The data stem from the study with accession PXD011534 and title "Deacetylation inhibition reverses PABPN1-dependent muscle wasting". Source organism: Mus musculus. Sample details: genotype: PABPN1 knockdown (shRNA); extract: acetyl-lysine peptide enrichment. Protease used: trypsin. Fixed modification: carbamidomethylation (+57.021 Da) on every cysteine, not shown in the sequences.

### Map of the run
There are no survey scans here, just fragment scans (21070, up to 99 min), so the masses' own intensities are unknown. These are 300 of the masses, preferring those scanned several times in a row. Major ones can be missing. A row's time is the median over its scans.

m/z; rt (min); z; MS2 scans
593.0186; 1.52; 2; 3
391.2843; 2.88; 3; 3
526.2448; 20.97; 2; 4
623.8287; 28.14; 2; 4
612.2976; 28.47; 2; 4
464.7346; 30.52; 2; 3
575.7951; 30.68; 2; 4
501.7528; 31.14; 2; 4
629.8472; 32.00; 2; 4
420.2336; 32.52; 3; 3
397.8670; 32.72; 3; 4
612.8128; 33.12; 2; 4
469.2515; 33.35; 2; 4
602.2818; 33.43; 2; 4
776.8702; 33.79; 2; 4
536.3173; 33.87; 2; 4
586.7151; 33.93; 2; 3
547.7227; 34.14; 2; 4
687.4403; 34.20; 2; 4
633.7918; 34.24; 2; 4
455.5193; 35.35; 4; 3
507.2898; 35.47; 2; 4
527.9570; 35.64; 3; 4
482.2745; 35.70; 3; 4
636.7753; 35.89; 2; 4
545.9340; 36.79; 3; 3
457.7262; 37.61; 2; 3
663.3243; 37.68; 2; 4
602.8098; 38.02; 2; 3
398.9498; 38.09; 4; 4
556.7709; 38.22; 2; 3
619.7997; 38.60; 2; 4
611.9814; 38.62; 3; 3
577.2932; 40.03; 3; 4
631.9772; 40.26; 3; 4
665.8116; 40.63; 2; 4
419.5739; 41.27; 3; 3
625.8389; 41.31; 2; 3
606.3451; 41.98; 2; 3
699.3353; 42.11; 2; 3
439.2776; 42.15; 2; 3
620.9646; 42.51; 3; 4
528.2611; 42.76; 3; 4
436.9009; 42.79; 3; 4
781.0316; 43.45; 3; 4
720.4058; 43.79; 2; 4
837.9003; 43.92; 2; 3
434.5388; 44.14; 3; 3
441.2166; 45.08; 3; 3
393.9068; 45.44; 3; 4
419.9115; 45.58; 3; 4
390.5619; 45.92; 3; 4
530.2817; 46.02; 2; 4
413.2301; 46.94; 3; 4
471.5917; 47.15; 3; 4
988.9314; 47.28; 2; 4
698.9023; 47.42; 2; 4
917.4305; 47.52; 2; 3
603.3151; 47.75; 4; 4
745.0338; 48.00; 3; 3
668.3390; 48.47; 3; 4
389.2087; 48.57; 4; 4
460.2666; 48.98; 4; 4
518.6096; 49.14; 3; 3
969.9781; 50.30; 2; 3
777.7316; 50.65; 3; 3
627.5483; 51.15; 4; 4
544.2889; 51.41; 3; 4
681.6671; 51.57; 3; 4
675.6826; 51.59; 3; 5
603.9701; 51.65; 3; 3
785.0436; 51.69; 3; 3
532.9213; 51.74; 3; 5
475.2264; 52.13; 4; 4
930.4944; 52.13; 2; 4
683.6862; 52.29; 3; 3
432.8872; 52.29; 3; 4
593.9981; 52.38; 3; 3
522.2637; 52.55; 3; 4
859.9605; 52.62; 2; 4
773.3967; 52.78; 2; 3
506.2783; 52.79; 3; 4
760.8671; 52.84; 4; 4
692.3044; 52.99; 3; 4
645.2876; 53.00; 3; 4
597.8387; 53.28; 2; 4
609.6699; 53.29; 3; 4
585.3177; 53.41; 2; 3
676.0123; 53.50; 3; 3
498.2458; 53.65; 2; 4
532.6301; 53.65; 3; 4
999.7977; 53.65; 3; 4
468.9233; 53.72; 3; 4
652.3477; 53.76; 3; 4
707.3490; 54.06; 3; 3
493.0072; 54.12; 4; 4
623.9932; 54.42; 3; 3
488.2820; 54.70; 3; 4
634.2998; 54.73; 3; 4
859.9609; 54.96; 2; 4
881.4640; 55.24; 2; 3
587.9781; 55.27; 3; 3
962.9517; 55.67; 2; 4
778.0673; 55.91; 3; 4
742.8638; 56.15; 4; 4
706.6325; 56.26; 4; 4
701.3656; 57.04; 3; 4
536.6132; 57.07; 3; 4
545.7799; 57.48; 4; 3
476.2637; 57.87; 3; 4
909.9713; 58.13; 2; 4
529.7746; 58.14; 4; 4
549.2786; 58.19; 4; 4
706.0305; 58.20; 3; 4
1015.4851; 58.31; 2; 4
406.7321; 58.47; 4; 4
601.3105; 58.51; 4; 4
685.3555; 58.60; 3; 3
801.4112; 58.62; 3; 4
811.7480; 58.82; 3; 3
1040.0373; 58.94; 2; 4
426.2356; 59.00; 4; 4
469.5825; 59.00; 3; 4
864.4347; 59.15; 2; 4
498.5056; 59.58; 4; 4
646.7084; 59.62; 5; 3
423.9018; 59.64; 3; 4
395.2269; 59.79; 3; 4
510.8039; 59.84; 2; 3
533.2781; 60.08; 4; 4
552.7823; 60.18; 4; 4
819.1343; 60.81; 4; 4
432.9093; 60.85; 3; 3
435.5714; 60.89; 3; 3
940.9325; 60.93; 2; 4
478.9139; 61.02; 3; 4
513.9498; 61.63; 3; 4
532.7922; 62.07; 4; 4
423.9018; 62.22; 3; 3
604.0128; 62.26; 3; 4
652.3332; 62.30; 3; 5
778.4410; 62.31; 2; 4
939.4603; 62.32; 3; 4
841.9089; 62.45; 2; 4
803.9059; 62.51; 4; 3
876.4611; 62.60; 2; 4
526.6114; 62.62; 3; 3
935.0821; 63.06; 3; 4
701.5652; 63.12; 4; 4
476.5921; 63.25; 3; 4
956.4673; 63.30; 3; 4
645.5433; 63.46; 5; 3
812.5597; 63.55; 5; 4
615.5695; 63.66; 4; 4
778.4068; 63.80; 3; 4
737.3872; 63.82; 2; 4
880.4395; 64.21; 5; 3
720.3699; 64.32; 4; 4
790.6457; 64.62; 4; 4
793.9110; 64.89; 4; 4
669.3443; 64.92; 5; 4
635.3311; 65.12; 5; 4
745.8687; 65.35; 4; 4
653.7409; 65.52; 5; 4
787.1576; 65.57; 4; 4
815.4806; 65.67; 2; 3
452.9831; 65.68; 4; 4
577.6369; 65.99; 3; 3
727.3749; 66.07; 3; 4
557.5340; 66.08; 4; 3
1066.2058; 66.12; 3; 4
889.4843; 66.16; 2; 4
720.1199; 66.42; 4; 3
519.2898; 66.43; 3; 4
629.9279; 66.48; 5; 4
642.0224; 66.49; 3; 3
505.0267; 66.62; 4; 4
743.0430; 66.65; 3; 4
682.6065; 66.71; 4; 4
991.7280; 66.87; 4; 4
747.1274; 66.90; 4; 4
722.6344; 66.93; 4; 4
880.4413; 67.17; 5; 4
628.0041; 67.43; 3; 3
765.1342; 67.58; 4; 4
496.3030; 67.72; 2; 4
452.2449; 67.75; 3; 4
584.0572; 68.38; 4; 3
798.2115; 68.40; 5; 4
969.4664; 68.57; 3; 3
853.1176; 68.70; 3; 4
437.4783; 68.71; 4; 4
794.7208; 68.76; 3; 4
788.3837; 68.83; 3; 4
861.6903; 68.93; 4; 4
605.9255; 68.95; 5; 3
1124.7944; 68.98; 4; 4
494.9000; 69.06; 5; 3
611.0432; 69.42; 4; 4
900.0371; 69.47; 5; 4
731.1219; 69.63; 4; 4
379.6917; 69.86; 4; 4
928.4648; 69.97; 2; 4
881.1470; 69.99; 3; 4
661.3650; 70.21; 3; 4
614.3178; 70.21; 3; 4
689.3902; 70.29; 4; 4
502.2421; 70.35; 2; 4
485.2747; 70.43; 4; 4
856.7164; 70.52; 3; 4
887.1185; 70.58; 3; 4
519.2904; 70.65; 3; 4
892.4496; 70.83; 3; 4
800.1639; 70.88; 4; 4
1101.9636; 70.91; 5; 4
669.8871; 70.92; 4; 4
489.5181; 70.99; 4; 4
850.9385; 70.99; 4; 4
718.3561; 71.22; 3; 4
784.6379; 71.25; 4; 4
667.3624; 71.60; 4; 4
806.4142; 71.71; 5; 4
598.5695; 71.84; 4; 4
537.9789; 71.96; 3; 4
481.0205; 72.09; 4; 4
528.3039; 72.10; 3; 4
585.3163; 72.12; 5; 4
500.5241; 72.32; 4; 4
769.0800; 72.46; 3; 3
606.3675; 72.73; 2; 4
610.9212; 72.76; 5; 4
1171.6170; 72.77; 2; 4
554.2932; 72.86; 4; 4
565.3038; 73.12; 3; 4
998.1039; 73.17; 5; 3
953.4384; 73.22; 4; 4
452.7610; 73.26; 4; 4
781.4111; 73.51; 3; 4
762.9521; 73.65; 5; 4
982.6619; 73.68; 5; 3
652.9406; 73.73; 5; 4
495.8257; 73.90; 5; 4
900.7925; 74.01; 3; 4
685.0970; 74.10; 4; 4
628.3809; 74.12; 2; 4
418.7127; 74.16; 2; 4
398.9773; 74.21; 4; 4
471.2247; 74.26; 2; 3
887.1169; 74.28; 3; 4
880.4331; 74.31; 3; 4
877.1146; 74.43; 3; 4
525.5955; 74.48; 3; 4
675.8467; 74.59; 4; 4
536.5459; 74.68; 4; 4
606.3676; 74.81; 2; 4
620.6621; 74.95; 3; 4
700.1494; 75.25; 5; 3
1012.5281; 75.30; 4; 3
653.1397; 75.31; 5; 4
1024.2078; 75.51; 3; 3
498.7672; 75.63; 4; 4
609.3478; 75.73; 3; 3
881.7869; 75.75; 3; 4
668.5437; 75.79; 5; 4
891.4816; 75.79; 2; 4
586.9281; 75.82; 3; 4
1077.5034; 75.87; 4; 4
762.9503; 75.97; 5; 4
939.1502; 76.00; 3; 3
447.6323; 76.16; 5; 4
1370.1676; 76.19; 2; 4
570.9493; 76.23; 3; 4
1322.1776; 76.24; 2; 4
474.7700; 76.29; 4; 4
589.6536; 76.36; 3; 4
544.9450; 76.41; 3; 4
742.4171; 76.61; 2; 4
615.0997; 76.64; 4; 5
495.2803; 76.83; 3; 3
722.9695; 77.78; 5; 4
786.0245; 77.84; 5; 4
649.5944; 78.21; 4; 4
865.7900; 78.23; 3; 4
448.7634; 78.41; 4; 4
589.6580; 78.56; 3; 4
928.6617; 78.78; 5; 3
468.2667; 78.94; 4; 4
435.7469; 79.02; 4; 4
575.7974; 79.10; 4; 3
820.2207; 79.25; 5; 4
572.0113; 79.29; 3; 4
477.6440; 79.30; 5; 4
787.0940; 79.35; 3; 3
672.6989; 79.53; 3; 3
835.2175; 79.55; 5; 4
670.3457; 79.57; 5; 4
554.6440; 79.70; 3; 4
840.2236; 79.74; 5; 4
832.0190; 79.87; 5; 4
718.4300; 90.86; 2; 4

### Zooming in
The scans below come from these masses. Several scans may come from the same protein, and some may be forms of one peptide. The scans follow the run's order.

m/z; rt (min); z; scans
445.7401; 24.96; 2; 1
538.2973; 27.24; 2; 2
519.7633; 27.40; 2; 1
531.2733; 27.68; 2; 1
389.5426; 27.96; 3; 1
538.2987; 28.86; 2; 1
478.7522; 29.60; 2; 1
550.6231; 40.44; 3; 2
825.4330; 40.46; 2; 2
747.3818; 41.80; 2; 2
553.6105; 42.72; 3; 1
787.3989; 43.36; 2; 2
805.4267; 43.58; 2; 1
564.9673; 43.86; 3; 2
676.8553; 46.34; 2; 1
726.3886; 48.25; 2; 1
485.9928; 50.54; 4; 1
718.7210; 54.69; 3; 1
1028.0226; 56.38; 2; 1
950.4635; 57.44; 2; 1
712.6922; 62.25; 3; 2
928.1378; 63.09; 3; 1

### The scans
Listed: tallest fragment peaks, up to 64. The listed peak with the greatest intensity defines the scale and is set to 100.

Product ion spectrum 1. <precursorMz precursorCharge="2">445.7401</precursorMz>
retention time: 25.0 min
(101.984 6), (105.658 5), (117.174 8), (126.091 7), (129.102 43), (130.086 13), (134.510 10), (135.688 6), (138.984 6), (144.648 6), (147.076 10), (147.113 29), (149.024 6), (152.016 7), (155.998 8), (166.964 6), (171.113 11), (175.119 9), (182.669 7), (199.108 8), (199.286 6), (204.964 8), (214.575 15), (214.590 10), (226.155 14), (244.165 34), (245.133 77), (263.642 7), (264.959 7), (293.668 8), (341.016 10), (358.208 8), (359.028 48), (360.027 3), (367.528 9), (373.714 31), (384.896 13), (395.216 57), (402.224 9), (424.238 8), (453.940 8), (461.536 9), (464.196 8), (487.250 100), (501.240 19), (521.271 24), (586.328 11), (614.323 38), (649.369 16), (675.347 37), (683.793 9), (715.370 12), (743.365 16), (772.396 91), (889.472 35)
Interpretation: TPK(+42.01)YNPK with an M+1 precursor
ID confidence: 0.85
Other candidates: anything else (prob. 0.15)
Marked peaks: 129.102 -> y1-H2O | 889.472 -> p | 244.165 -> y2 | 147.113 -> y1 | 521.271 -> y4 | 743.365 -> b6 | 226.155 -> y2-H2O | 130.086 -> y1-NH3 | 171.113 -> a2 | 358.208 -> y3 | 199.108 -> b2 | 126.091 -> immonium K(ac)-NH3

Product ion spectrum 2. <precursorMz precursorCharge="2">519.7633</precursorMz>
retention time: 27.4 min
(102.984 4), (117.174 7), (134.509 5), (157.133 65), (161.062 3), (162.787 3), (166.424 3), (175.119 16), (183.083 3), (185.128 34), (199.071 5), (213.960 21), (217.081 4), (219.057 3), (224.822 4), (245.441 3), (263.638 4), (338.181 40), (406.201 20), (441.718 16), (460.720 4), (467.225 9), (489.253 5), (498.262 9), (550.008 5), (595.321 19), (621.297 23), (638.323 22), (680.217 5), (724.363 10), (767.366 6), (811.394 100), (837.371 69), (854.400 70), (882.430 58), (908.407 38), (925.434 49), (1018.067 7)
Interpretation: IASEK(+43.01)EYR
ID confidence: 0.85
Other candidates: anything else (prob. 0.15)
Marked peaks: 854.400 -> y6 | 837.371 -> y6-NH3 | 157.133 -> a2 | 925.434 -> y7 | 338.181 -> y2 | 908.407 -> y7-NH3 | 185.128 -> b2 | 621.297 -> y4-NH3 | 638.323 -> y4 | 175.119 -> y1 | 467.225 -> y3 | 767.366 -> y5 | 199.071 -> int. SE-H2O | 217.081 -> int. SE

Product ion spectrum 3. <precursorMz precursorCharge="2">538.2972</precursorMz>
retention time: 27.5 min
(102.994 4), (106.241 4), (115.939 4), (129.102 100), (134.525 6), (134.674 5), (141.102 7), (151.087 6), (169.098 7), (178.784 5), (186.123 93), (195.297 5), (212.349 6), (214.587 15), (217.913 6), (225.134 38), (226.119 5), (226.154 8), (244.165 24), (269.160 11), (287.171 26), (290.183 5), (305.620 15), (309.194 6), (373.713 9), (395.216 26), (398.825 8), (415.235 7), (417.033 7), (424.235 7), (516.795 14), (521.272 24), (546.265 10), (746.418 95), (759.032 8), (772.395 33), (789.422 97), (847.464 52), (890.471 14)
Interpretation: GK(+42.01)TPKYNPK with an M+1 precursor
ID confidence: 0.40
Other candidates: GKTPK(+42.01)YN(+0.98)PK (prob. 0.20); anything else (prob. 0.40)
Marked peaks under the best match: 129.102 -> y1-H2O | 746.418 -> y6 | 847.464 -> y7 | 521.272 -> y4 | 244.165 -> y2 | 373.713 -> y6++ | 226.154 -> y2-H2O | 424.235 -> y7++ | 415.235 -> y7-H2O++

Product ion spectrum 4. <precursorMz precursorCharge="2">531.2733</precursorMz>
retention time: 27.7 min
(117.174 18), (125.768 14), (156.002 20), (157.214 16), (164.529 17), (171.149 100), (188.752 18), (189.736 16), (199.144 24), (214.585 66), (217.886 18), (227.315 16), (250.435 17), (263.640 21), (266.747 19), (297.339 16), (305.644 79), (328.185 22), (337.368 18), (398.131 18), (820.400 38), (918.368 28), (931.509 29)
Interpretation: not identified

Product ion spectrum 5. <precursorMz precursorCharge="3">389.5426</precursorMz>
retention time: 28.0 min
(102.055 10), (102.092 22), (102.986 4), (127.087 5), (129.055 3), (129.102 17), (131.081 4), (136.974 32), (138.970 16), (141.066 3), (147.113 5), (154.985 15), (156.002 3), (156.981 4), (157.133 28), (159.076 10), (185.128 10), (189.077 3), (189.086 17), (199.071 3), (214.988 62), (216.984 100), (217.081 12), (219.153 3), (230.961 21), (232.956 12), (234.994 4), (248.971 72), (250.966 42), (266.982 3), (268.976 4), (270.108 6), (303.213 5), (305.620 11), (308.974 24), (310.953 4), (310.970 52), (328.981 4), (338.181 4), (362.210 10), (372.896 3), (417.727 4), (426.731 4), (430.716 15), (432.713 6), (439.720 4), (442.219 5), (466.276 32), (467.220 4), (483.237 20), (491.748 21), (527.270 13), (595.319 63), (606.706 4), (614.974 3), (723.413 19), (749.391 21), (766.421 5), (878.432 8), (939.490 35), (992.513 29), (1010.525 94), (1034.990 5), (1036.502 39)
Interpretation: not identified

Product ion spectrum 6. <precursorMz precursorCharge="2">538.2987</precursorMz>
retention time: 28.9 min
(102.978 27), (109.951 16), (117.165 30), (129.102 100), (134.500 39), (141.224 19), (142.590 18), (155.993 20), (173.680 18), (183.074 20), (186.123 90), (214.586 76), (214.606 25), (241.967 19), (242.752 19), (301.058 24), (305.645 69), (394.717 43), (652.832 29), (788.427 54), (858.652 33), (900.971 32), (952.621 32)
Interpretation: GKTPK(+42.01)YNPK with an M+1 precursor
ID confidence: 0.40
Other candidates: anything else (prob. 0.60)
Marked peaks: 129.102 -> y1-H2O | 186.123 -> b2 | 788.427 -> y6 | 394.717 -> y6++

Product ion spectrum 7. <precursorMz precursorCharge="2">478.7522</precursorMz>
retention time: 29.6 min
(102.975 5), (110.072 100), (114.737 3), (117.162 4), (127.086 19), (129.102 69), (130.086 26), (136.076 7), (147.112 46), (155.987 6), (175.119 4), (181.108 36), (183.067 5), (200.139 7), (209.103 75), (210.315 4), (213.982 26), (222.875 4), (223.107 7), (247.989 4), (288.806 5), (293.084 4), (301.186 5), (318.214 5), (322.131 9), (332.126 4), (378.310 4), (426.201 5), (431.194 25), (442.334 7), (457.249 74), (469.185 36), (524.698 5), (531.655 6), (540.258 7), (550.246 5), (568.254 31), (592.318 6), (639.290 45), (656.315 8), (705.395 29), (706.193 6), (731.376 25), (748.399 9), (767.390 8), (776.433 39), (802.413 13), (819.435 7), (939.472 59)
Interpretation: HAMEVAK(+43.01)K
ID confidence: 0.90
Marked peaks: 110.072 -> immonium H | 209.103 -> b2 | 129.102 -> y1-H2O | 147.112 -> y1 | 639.290 -> b6 | 469.185 -> b4 | 181.108 -> a2 | 568.254 -> b5 | 130.086 -> y1-NH3 | 431.194 -> int. AMEV | 731.376 -> y6-NH3 | 802.413 -> y7-NH3 | 748.399 -> y6 | 322.131 -> b3-H2O | 540.258 -> a5 | 819.435 -> y7 | 550.246 -> b5-H2O | 301.186 -> y2-NH3 | 318.214 -> y2 | 332.126 -> int. AME

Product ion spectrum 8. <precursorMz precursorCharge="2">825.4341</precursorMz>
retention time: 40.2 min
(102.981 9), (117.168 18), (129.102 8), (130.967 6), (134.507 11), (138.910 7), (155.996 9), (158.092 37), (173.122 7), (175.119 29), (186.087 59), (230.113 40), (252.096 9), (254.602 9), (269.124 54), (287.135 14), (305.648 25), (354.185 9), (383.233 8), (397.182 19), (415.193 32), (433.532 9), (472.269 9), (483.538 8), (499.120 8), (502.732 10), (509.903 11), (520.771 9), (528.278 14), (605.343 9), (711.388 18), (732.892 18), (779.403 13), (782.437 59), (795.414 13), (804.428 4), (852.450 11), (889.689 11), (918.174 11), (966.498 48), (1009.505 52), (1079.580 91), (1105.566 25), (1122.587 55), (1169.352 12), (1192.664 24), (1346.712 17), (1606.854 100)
Interpretation: NATQILNEKEYK(+43.01)R
ID confidence: 0.35
Other candidates: NATQILNEK(+43.01)EYKR (prob. 0.35); anything else (prob. 0.30)
Localization is not certain.
Marked peaks under the best match: 186.087 -> b2 | 1122.587 -> y8 | 269.124 -> b3-H2O | 1009.505 -> y7 | 158.092 -> a2 | 415.193 -> b4 | 175.119 -> y1 | 1105.566 -> y8-NH3 | 397.182 -> b4-H2O | 732.892 -> y11++ | 1346.712 -> y10-NH3 | 287.135 -> b3 | 528.278 -> b5

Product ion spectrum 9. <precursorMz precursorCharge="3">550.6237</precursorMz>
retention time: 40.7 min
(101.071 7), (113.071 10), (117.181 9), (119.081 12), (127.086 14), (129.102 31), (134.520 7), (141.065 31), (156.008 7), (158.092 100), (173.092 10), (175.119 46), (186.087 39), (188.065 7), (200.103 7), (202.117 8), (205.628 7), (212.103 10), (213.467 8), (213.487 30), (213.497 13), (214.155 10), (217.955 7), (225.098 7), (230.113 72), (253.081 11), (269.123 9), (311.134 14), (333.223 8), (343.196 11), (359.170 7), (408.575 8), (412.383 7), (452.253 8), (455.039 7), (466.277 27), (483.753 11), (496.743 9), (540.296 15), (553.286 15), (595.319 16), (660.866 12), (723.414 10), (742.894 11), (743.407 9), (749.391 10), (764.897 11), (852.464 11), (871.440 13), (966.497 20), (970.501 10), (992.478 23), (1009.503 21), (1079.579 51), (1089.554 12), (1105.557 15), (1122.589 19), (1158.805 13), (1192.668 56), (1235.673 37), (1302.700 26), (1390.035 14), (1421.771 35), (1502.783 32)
Interpretation: unassigned

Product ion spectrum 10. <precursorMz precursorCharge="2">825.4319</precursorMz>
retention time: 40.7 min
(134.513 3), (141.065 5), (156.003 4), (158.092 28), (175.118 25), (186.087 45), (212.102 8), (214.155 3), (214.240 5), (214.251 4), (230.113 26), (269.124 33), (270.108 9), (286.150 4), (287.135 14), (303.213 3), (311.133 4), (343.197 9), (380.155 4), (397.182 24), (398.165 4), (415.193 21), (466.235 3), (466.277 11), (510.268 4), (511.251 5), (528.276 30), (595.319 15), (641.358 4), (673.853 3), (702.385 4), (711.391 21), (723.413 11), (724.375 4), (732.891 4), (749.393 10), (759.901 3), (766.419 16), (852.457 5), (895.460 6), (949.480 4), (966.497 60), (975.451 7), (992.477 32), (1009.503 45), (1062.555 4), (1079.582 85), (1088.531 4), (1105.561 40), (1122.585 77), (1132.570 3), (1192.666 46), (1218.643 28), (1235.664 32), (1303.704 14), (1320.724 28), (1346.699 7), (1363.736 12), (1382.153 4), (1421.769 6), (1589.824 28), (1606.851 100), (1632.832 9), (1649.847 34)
Interpretation: NATQILNEK(+43.01)EYKR
ID confidence: 0.90
Marked peaks: 1122.585 -> y8 | 186.087 -> b2 | 1009.503 -> y7 | 1105.561 -> y8-NH3 | 1649.847 -> p | 269.124 -> b3-H2O | 1235.664 -> y9 | 992.477 -> y7-NH3 | 528.276 -> b5 | 158.092 -> a2 | 1218.643 -> y9-NH3 | 230.113 -> int. TQ | 175.118 -> y1 | 397.182 -> b4-H2O | 415.193 -> b4 | 766.419 -> y5 | 595.319 -> y4 | 287.135 -> b3 | 1363.736 -> y10 | 466.277 -> y3 | 749.393 -> y5-NH3 | 343.197 -> int. TQI | 270.108 -> b3-NH3 | 212.102 -> int. TQ-H2O | 1346.699 -> y10-NH3 | 895.460 -> y6 | 511.251 -> b5-NH3 | 398.165 -> b4-NH3 | 732.891 -> y11++ | 724.375 -> y11-NH3++ | 641.358 -> b6 | 510.268 -> b5-H2O | 673.853 -> y10-NH3++ | 303.213 -> y2 | 759.901 -> y12-NH3++

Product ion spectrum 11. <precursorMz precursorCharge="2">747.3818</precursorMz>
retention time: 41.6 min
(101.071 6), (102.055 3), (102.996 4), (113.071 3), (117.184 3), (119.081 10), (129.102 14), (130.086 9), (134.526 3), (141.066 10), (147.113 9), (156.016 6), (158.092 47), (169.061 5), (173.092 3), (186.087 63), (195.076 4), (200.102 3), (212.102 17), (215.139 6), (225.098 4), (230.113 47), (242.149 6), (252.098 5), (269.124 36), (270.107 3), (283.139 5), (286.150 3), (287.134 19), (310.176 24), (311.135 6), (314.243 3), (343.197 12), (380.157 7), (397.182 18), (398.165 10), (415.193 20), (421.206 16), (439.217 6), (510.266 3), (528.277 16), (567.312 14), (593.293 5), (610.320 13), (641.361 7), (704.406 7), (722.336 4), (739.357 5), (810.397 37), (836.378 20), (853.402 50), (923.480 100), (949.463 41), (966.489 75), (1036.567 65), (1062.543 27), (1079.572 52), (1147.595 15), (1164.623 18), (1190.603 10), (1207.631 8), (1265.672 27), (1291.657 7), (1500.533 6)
Against scan 10, the neutral mass is about 156.10 Da lighter. The peaks in common include scan 10's b2, b3, b4, b5 and b6. Shifted by that mass: that scan's y2 to 147.113 (y1 here), y3 to 310.176 (y2 here), y4 to 439.217 (y3 here), y5 to 610.320 (y4 here), y6 to 739.357 (y5 here).
Interpretation: NATQILNEK(+43.01)EYK
ID confidence: 0.90
Marked peaks: 966.489 -> y7 | 186.087 -> b2 | 1079.572 -> y8 | 853.402 -> y6 | 230.113 -> int. TQ | 158.092 -> a2 | 949.463 -> y7-NH3 | 269.124 -> b3-H2O | 1062.543 -> y8-NH3 | 310.176 -> y2 | 836.378 -> y6-NH3 | 415.193 -> b4 | 287.134 -> b3 | 397.182 -> b4-H2O | 212.102 -> int. TQ-H2O | 528.277 -> b5 | 421.206 -> y3-H2O | 129.102 -> y1-H2O | 610.320 -> y4 | 343.197 -> int. TQI | 1190.603 -> y9-NH3 | 398.165 -> b4-NH3 | 147.113 -> y1 | 130.086 -> y1-NH3 | 1207.631 -> y9 | 641.361 -> b6 | 1291.657 -> y10-NH3 | 101.071 -> immonium Q | 242.149 -> int. QI | 439.217 -> y3 | 739.357 -> y5 | 169.061 -> b2-NH3 | 593.293 -> y4-NH3 | 722.336 -> y5-NH3 | 102.055 -> immonium E | 270.107 -> b3-NH3 | 510.266 -> b5-H2O | 173.092 -> int. AT

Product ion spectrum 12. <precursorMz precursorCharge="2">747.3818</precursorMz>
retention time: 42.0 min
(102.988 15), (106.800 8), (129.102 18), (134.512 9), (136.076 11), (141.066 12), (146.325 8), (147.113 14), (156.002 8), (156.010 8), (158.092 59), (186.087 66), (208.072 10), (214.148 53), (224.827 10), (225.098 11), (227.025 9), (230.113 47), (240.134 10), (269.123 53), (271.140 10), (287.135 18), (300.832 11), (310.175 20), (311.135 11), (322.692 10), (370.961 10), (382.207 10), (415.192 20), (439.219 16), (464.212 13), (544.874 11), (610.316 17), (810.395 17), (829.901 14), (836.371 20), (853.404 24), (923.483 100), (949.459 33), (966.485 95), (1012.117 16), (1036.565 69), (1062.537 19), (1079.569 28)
The same precursor as scan 11 and at about the same time. Recurring here: that scan's b4, y1, y2, y3, y4, y6, y7 and y8.
Interpretation: NATQILNEK(+43.01)EYK
ID confidence: 0.90
Marked peaks: 966.485 -> y7 | 186.087 -> b2 | 158.092 -> a2 | 269.123 -> b3-H2O | 230.113 -> int. TQ | 949.459 -> y7-NH3 | 1079.569 -> y8 | 853.404 -> y6 | 836.371 -> y6-NH3 | 415.192 -> b4 | 310.175 -> y2 | 1062.537 -> y8-NH3 | 287.135 -> b3 | 129.102 -> y1-H2O | 610.316 -> y4 | 439.219 -> y3 | 147.113 -> y1 | 464.212 -> int. K(+43.01)EY | 136.076 -> immonium Y

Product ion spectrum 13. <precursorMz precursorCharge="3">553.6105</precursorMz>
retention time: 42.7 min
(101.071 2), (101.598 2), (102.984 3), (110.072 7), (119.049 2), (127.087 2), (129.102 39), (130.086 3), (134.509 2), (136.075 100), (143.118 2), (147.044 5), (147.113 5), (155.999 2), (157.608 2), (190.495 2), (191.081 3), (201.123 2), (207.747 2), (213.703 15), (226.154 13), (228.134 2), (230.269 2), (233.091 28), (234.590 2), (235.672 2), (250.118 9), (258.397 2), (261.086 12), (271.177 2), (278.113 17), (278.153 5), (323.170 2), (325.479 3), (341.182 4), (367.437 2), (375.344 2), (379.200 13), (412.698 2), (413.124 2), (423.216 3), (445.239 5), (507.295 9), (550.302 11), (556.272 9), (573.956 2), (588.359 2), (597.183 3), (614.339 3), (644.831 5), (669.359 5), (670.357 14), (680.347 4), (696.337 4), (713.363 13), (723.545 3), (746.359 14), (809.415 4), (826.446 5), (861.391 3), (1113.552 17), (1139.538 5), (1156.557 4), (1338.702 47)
Interpretation: YNPKDSQLYK(+43.01)TMK
ID confidence: 0.90
Marked peaks: 136.075 -> immonium Y | 129.102 -> y1-H2O | 278.113 -> b2 | 713.363 -> y5 | 379.200 -> y3 | 261.086 -> b2-NH3 | 550.302 -> y4 | 250.118 -> a2 | 556.272 -> int. PKDSQ | 1139.538 -> y9-NH3 | 826.446 -> y6 | 278.153 -> y2 | 147.113 -> y1 | 669.359 -> int. PKDSQL | 696.337 -> y5-NH3 | 1156.557 -> y9 | 341.182 -> int. PKD | 809.415 -> y6-NH3 | 130.086 -> y1-NH3 | 101.071 -> immonium Q

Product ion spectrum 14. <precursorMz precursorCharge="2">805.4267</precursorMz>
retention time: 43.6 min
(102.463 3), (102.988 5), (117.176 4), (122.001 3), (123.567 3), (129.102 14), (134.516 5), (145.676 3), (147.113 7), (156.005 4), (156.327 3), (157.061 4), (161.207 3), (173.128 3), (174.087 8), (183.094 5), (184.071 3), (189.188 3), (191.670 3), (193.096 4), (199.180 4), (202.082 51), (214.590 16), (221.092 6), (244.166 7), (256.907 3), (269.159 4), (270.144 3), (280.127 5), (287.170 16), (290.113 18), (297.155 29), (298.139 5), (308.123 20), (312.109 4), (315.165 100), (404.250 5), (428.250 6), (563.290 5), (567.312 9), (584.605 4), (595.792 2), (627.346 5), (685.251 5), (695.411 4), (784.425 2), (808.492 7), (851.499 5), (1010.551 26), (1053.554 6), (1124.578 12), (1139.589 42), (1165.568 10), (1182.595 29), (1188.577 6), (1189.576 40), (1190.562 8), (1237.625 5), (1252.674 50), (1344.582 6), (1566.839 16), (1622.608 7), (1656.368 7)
Interpretation: NSLIESDLK(+42.01)YKEK with an M+1 precursor
ID confidence: 0.99
Marked peaks: 315.165 -> b3 | 202.082 -> b2 | 1189.576 -> b10-NH3 isotope | 297.155 -> b3-H2O | 287.170 -> a3 | 129.102 -> y1-H2O | 567.312 -> y4 | 174.087 -> a2 | 147.113 -> y1 | 1188.577 -> b10-NH3 | 428.250 -> b4 | 298.139 -> b3-NH3 | 404.250 -> y3 | 184.071 -> b2-H2O

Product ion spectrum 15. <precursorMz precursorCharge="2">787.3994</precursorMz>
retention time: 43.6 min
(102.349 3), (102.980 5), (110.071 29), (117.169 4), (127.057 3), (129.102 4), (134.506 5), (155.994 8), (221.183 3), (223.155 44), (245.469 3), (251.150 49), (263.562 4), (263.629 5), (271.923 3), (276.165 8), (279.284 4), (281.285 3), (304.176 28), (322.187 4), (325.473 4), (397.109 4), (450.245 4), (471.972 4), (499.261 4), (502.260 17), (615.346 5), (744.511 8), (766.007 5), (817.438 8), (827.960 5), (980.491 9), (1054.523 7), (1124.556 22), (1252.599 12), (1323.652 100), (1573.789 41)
Interpretation: HLAQGSYTTLPETR
ID confidence: 0.99
Marked peaks: 1323.652 -> y12 | 251.150 -> b2 | 223.155 -> a2 | 1573.789 -> p | 110.071 -> immonium H | 304.176 -> b3-H2O | 1124.556 -> y10 | 502.260 -> y4 | 817.438 -> y7 | 276.165 -> y2 | 1054.523 -> b10-H2O | 615.346 -> y5 | 322.187 -> b3 | 450.245 -> b4

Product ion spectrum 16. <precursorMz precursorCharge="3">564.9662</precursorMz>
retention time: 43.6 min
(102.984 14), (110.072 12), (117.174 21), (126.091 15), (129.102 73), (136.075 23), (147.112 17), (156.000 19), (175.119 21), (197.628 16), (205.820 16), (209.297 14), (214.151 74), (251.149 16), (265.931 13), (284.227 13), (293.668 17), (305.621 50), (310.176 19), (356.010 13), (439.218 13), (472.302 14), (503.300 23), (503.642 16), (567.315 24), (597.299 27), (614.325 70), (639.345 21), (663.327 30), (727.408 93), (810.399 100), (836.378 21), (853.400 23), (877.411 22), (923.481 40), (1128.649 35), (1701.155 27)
Interpretation: AK(+42.01)NATQILNEKEYK with an M+1 precursor
ID confidence: 0.45
Other candidates: AK(+42.01)N(+0.98)ATQILNEKEYK (prob. 0.30); AKNATQILNEK(+42.01)EYK with an M+1 precursor (prob. 0.05); AK(+42.01)NATQ(+0.98)ILNEKEYK (prob. 0.05)
Marked peaks under the best match: 810.399 -> y6 | 129.102 -> y1-H2O | 923.481 -> y7 | 567.315 -> y4 | 136.075 -> immonium Y | 310.176 -> y2 | 147.112 -> y1 | 126.091 -> immonium K(ac)-NH3 | 439.218 -> y3

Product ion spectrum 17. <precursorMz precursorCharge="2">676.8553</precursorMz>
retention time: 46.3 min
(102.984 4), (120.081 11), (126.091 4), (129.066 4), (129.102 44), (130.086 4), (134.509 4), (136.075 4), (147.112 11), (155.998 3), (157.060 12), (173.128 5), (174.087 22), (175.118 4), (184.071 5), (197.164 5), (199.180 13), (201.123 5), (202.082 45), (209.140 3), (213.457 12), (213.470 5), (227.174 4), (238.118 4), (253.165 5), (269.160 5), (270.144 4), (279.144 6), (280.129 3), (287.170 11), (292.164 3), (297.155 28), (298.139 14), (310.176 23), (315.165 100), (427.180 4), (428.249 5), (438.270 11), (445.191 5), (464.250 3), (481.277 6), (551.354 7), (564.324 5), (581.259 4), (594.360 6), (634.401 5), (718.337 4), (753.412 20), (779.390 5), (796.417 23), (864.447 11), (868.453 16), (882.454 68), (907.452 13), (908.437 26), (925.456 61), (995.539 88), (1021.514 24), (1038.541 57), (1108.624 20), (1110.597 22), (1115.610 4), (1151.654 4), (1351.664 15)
Interpretation: NSLIESDLK(+43.01)YK
ID confidence: 0.90
Marked peaks: 315.165 -> b3 | 925.456 -> y7 | 1038.541 -> y8 | 202.082 -> b2 | 129.102 -> y1-H2O | 297.155 -> b3-H2O | 908.437 -> y7-NH3 | 1021.514 -> y8-NH3 | 310.176 -> y2 | 796.417 -> y6 | 174.087 -> a2 | 298.139 -> b3-NH3 | 907.452 -> y7-H2O | 199.180 -> int. LI-CO | 287.170 -> a3 | 147.112 -> y1 | 594.360 -> y4 | 481.277 -> y3 | 184.071 -> b2-H2O | 201.123 -> int. SL | 445.191 -> int. IESD | 779.390 -> y6-NH3 | 428.249 -> b4 | 173.128 -> int. SL-CO | 136.075 -> immonium Y | 130.086 -> y1-NH3 | 227.174 -> int. LI | 464.250 -> y3-NH3 | 292.164 -> y2-H2O

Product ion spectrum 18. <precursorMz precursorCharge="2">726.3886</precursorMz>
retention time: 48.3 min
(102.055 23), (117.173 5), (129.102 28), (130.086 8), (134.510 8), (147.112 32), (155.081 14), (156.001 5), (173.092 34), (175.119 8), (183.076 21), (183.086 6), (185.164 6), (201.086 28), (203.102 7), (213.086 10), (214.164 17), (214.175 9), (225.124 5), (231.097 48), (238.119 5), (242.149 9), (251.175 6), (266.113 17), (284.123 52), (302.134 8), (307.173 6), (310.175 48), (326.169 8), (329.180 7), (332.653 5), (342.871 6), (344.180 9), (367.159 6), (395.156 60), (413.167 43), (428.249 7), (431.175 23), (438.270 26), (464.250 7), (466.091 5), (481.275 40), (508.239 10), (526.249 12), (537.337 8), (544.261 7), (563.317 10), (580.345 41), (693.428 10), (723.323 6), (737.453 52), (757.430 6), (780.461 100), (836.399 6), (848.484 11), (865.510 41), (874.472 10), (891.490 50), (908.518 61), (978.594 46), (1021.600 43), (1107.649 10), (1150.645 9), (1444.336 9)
Interpretation: EATELQSIVK(+43.01)YK
ID confidence: 0.90
Marked peaks: 780.461 -> y6 | 908.518 -> y7 | 284.123 -> b3-H2O | 891.490 -> y7-NH3 | 310.175 -> y2 | 231.097 -> int. TE | 1021.600 -> y8 | 413.167 -> b4-H2O | 580.345 -> y4 | 481.275 -> y3 | 173.092 -> a2 | 147.112 -> y1 | 201.086 -> b2 | 129.102 -> y1-H2O | 102.055 -> a1 | 431.175 -> b4 | 183.076 -> b2-H2O | 526.249 -> b5-H2O | 693.428 -> y5 | 563.317 -> y4-NH3 | 213.086 -> int. TE-H2O | 1150.645 -> y9 | 344.180 -> int. TEL | 242.149 -> int. LQ | 326.169 -> int. TEL-H2O | 130.086 -> y1-NH3 | 302.134 -> b3 | 329.180 -> int. LQS | 544.261 -> b5 | 203.102 -> int. TE-CO | 428.249 -> int. QSIV | 464.250 -> y3-NH3

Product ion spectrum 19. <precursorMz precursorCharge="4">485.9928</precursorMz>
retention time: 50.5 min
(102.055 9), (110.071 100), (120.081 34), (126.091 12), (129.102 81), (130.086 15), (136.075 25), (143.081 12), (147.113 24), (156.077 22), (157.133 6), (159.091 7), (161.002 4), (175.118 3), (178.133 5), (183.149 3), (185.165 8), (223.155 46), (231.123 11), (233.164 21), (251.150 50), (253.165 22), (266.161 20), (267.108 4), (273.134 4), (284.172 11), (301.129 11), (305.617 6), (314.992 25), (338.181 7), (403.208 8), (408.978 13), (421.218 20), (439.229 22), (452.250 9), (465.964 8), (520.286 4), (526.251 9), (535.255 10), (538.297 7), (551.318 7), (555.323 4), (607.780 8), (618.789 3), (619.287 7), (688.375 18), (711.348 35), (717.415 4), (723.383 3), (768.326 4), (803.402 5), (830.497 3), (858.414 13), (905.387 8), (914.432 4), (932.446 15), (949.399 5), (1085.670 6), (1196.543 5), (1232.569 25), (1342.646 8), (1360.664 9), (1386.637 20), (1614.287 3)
Interpretation: HISTVK(+43.01)YHEDFEKHK
ID confidence: 0.90
Marked peaks: 110.071 -> immonium H | 129.102 -> y1-H2O | 251.150 -> b2 | 223.155 -> a2 | 120.081 -> immonium F | 136.075 -> immonium Y | 1232.569 -> y9 | 147.113 -> y1 | 439.229 -> b4 | 1386.637 -> y10-NH3 | 421.218 -> b4-H2O | 266.161 -> y2-H2O | 688.375 -> y5 | 932.446 -> y7 | 130.086 -> y1-NH3 | 301.129 -> int. YH | 284.172 -> y2 | 535.255 -> y8++ | 102.055 -> immonium E | 526.251 -> y8-H2O++ | 607.780 -> y9-H2O++ | 538.297 -> b5 | 338.181 -> b3 | 803.402 -> y6 | 520.286 -> b5-H2O | 914.432 -> y7-H2O | 267.108 -> int. HE | 273.134 -> int. YH-CO | 618.789 -> b10-NH3++

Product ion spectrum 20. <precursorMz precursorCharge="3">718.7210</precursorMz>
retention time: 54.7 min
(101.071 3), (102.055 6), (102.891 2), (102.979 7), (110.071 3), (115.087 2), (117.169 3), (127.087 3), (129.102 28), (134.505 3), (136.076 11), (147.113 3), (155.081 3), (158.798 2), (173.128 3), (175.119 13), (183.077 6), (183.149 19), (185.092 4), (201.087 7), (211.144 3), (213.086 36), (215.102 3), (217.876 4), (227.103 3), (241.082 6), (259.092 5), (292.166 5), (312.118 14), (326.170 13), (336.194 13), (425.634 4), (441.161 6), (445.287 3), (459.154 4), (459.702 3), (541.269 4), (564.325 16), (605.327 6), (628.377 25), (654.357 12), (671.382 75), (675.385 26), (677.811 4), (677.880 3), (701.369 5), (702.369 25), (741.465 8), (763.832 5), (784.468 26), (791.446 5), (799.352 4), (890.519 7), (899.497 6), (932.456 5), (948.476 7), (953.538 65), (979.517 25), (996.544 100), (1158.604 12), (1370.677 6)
Interpretation: YKEAIGQGTPIPDLPEVK(+43.01)R
ID confidence: 0.90
Marked peaks: 996.544 -> y8 | 671.382 -> y5 | 213.086 -> int. PD | 784.468 -> y6 | 979.517 -> y8-NH3 | 183.149 -> int. PI-CO | 326.170 -> int. IPD | 175.119 -> y1 | 336.194 -> y5++ | 1158.604 -> b11 | 136.076 -> immonium Y | 948.476 -> b9 | 201.087 -> int. EA | 1370.677 -> b13 | 899.497 -> y7 | 605.327 -> b5 | 102.055 -> immonium E | 183.077 -> int. EA-H2O | 292.166 -> b2 | 185.092 -> int. PD-CO | 445.287 -> y3 | 101.071 -> immonium Q | 227.103 -> int. PE | 211.144 -> int. PI

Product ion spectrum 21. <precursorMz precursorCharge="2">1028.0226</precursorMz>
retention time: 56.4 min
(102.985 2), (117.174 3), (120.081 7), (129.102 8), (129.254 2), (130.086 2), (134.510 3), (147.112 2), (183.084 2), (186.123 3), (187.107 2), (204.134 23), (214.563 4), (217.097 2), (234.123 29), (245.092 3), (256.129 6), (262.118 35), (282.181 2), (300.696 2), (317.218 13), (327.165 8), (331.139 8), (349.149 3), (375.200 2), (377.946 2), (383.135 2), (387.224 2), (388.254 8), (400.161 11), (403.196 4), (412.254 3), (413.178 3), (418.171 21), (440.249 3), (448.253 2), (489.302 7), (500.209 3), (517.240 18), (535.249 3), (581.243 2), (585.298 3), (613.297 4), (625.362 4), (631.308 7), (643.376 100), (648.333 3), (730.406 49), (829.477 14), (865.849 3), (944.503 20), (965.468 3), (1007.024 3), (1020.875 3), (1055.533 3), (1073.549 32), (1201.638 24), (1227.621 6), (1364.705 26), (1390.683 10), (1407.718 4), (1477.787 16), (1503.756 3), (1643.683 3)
Interpretation: NFSSVLYK(+42.01)EDVSPGTAIGK with an M+1 precursor
ID confidence: 0.99
Marked peaks: 643.376 -> y7 | 730.406 -> y8 | 262.118 -> b2 | 1073.549 -> y11 | 234.123 -> a2 | 204.134 -> y2 | 418.171 -> b4-H2O | 944.503 -> y10 | 517.240 -> b5-H2O | 829.477 -> y9 | 317.218 -> y3 | 327.165 -> int. PGTA | 331.139 -> b3-H2O | 388.254 -> y4 | 129.102 -> y1-H2O | 631.308 -> b6-NH3 | 489.302 -> y5 | 120.081 -> immonium F | 256.129 -> int. PGT | 625.362 -> y7-H2O | 440.249 -> int. PGTAI | 1055.533 -> y11-H2O | 535.249 -> b5 | 349.149 -> b3 | 245.092 -> b2-NH3 | 648.333 -> b6 | 186.123 -> y2-H2O | 147.112 -> y1 | 130.086 -> y1-NH3 | 387.224 -> int. SSVL | 187.107 -> y2-NH3

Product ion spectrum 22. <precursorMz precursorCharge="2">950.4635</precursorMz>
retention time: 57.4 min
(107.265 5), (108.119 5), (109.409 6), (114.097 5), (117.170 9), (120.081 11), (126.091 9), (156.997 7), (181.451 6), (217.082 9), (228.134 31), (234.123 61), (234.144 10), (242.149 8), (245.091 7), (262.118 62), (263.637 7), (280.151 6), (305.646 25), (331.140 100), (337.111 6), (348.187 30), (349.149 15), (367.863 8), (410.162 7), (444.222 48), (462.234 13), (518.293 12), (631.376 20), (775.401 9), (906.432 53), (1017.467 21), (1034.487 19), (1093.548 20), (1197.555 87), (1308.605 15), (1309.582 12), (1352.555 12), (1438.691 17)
Interpretation: NFSLLQYQCDLK(+42.01)NSK
ID confidence: 0.99
Marked peaks: 331.140 -> b3-H2O | 1197.555 -> y9 | 262.118 -> b2 | 234.123 -> a2 | 906.432 -> y7 | 444.222 -> b4-H2O | 348.187 -> y3 | 1017.467 -> y8-NH3 | 631.376 -> y5 | 1034.487 -> y8 | 1438.691 -> y11 | 349.149 -> b3 | 462.234 -> b4 | 518.293 -> y4 | 120.081 -> immonium F | 234.144 -> y2 | 126.091 -> immonium K(ac)-NH3 | 242.149 -> int. LQ | 245.091 -> b2-NH3

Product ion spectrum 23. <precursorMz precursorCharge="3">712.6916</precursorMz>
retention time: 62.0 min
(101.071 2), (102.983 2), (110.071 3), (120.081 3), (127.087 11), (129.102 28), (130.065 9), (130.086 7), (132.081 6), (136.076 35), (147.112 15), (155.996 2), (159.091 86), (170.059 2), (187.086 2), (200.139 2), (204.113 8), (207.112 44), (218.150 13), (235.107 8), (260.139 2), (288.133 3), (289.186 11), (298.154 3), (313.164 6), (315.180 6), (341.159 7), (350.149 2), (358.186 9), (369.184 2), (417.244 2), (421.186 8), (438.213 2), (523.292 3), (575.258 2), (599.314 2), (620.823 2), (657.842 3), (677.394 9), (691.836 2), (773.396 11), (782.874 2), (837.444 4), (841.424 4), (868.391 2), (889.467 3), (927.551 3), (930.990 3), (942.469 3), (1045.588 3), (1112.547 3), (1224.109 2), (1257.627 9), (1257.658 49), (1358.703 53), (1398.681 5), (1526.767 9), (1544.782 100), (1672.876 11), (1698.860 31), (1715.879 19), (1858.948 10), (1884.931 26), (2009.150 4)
Interpretation: AYWK(+42.01)WTPDRPDFIQAAK with an M+1 precursor
ID confidence: 0.99
Marked peaks: 1544.782 -> y13 | 159.091 -> immonium W | 1358.703 -> y12 | 1257.658 -> y11 | 207.112 -> a2 | 136.076 -> immonium Y | 129.102 -> y1-H2O | 147.112 -> y1 | 218.150 -> y2 | 289.186 -> y3 | 1526.767 -> y13-H2O | 677.394 -> y6 | 235.107 -> b2 | 421.186 -> b3 | 130.086 -> y1-NH3 | 120.081 -> immonium F | 942.469 -> y15-NH3++ | 288.133 -> int. WT | 523.292 -> y9++ | 350.149 -> int. YW | 260.139 -> int. WT-CO | 101.071 -> immonium Q | 200.139 -> y2-H2O | 620.823 -> y11-NH3++ | 417.244 -> y4 | 369.184 -> int. PDR

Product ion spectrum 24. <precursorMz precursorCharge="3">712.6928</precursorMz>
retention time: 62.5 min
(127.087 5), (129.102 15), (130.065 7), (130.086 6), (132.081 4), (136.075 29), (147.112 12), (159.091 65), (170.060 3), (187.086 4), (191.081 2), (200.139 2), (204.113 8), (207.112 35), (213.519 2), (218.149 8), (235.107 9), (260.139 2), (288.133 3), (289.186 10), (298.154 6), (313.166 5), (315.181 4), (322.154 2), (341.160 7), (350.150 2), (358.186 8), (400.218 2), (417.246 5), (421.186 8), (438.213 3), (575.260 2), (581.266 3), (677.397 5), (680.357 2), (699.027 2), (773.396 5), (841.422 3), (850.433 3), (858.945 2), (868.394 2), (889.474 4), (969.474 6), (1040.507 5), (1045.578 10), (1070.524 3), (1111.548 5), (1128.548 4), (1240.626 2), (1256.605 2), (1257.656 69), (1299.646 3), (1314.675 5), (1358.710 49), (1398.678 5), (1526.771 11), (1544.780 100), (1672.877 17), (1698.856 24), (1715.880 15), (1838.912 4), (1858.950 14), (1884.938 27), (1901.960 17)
Interpretation: AYWK(+43.01)WTPDRPDFIQAAK
ID confidence: 0.90
Marked peaks: 1544.780 -> y13 | 1257.656 -> y11 | 159.091 -> immonium W | 1358.710 -> y12 | 207.112 -> a2 | 136.075 -> immonium Y | 1884.938 -> y15-NH3 | 1698.856 -> y14-NH3 | 1901.960 -> y15 | 1715.880 -> y14 | 129.102 -> y1-H2O | 147.112 -> y1 | 1526.771 -> y13-H2O | 1045.578 -> y9 | 289.186 -> y3 | 235.107 -> b2 | 218.149 -> y2 | 358.186 -> int. WK(+43.01) | 421.186 -> b3 | 130.086 -> y1-NH3 | 677.397 -> y6 | 417.246 -> y4 | 889.474 -> y8 | 288.133 -> b4-NH3++ | 581.266 -> int. PDRPD | 200.139 -> y2-H2O | 350.150 -> int. YW | 1240.626 -> y11-NH3 | 322.154 -> int. YW-CO | 400.218 -> y4-NH3 | 575.260 -> b4-NH3

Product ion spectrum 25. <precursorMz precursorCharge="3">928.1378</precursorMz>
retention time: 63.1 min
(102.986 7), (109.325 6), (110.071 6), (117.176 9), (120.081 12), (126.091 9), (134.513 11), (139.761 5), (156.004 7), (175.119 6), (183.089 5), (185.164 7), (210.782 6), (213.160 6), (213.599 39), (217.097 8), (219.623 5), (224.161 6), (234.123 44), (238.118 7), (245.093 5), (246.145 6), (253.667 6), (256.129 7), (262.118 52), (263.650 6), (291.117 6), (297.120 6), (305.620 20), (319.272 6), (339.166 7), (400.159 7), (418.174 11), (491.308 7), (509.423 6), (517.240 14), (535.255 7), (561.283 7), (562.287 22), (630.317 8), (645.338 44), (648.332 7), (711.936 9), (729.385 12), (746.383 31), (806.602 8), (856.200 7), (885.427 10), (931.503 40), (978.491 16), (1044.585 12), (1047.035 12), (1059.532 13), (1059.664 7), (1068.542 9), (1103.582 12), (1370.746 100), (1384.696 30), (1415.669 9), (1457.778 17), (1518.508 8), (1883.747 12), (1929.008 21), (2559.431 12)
Interpretation: NFSSVLYK(+42.01)EDVSPGTAIGKTPEMLR with an M+1 precursor
ID confidence: 0.90
Marked peaks: 1370.746 -> y13 | 262.118 -> b2 | 234.123 -> a2 | 645.338 -> y5 | 931.503 -> y8 | 746.383 -> y6 | 1457.778 -> y14 | 517.240 -> b5-H2O | 729.385 -> y14++ | 120.081 -> immonium F | 1044.585 -> y9 | 418.174 -> b4-H2O | 126.091 -> immonium K(ac)-NH3 | 256.129 -> int. PGT | 535.255 -> b5 | 648.332 -> b6 | 185.164 -> int. VL-CO | 238.118 -> int. PGT-H2O | 213.160 -> int. VL | 175.119 -> y1 | 245.093 -> b2-NH3

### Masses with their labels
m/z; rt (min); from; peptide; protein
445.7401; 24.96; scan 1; TPK(+42.01)YNPK with an M+1 precursor; Neb
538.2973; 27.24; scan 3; GK(+42.01)TPKYNPK with an M+1 precursor (only a guess); Neb, if the peptide is right
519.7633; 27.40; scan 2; IASEK(+43.01)EYR; Neb
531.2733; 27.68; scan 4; unlabelled; -
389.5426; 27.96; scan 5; unlabelled; -
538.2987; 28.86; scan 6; GKTPK(+42.01)YNPK with an M+1 precursor (only a guess); Neb, if the peptide is right
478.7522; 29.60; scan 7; HAMEVAK(+43.01)K; Neb
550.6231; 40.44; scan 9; unlabelled; -
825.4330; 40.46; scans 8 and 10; NATQILNEK(+43.01)EYKR; Neb
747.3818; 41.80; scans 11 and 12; NATQILNEK(+43.01)EYK; Neb
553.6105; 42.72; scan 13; YNPKDSQLYK(+43.01)TMK; Neb
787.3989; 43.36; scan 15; HLAQGSYTTLPETR; Neb
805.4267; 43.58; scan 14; NSLIESDLK(+42.01)YKEK with an M+1 precursor; Neb
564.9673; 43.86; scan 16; AK(+42.01)NATQILNEKEYK with an M+1 precursor (modification uncertain); Neb
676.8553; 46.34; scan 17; NSLIESDLK(+43.01)YK; Neb
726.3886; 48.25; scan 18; EATELQSIVK(+43.01)YK; Neb
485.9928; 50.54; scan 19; HISTVK(+43.01)YHEDFEKHK; Neb
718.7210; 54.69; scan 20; YKEAIGQGTPIPDLPEVK(+43.01)R; Neb
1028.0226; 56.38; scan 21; NFSSVLYK(+42.01)EDVSPGTAIGK with an M+1 precursor; Neb
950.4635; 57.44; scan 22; NFSLLQYQCDLK(+42.01)NSK; Neb
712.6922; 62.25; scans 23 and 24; AYWK(+42.01)WTPDRPDFIQAAK with an M+1 precursor; Neb
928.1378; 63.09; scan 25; NFSSVLYK(+42.01)EDVSPGTAIGKTPEMLR with an M+1 precursor; Neb

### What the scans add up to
- Scans 1, 2, 7, 10, 11, 12, 13, 14, 15, 16, 17, 18, 19, 20, 21, 22, 23, 24 and 25: 17 peptides of Nebulin (Neb, A0A571BF58). These scans cover residues 6315-6331, 6367-6379, 6418-6431, 6472-6479, 6565-6580, 6651-6662, 6727-6734, 6758-6772, 6872-6886, 6907-6931, 6944-6962 and 7284-7298 of its 7523 residues. Scans 3, 6 and 8 may belong here too.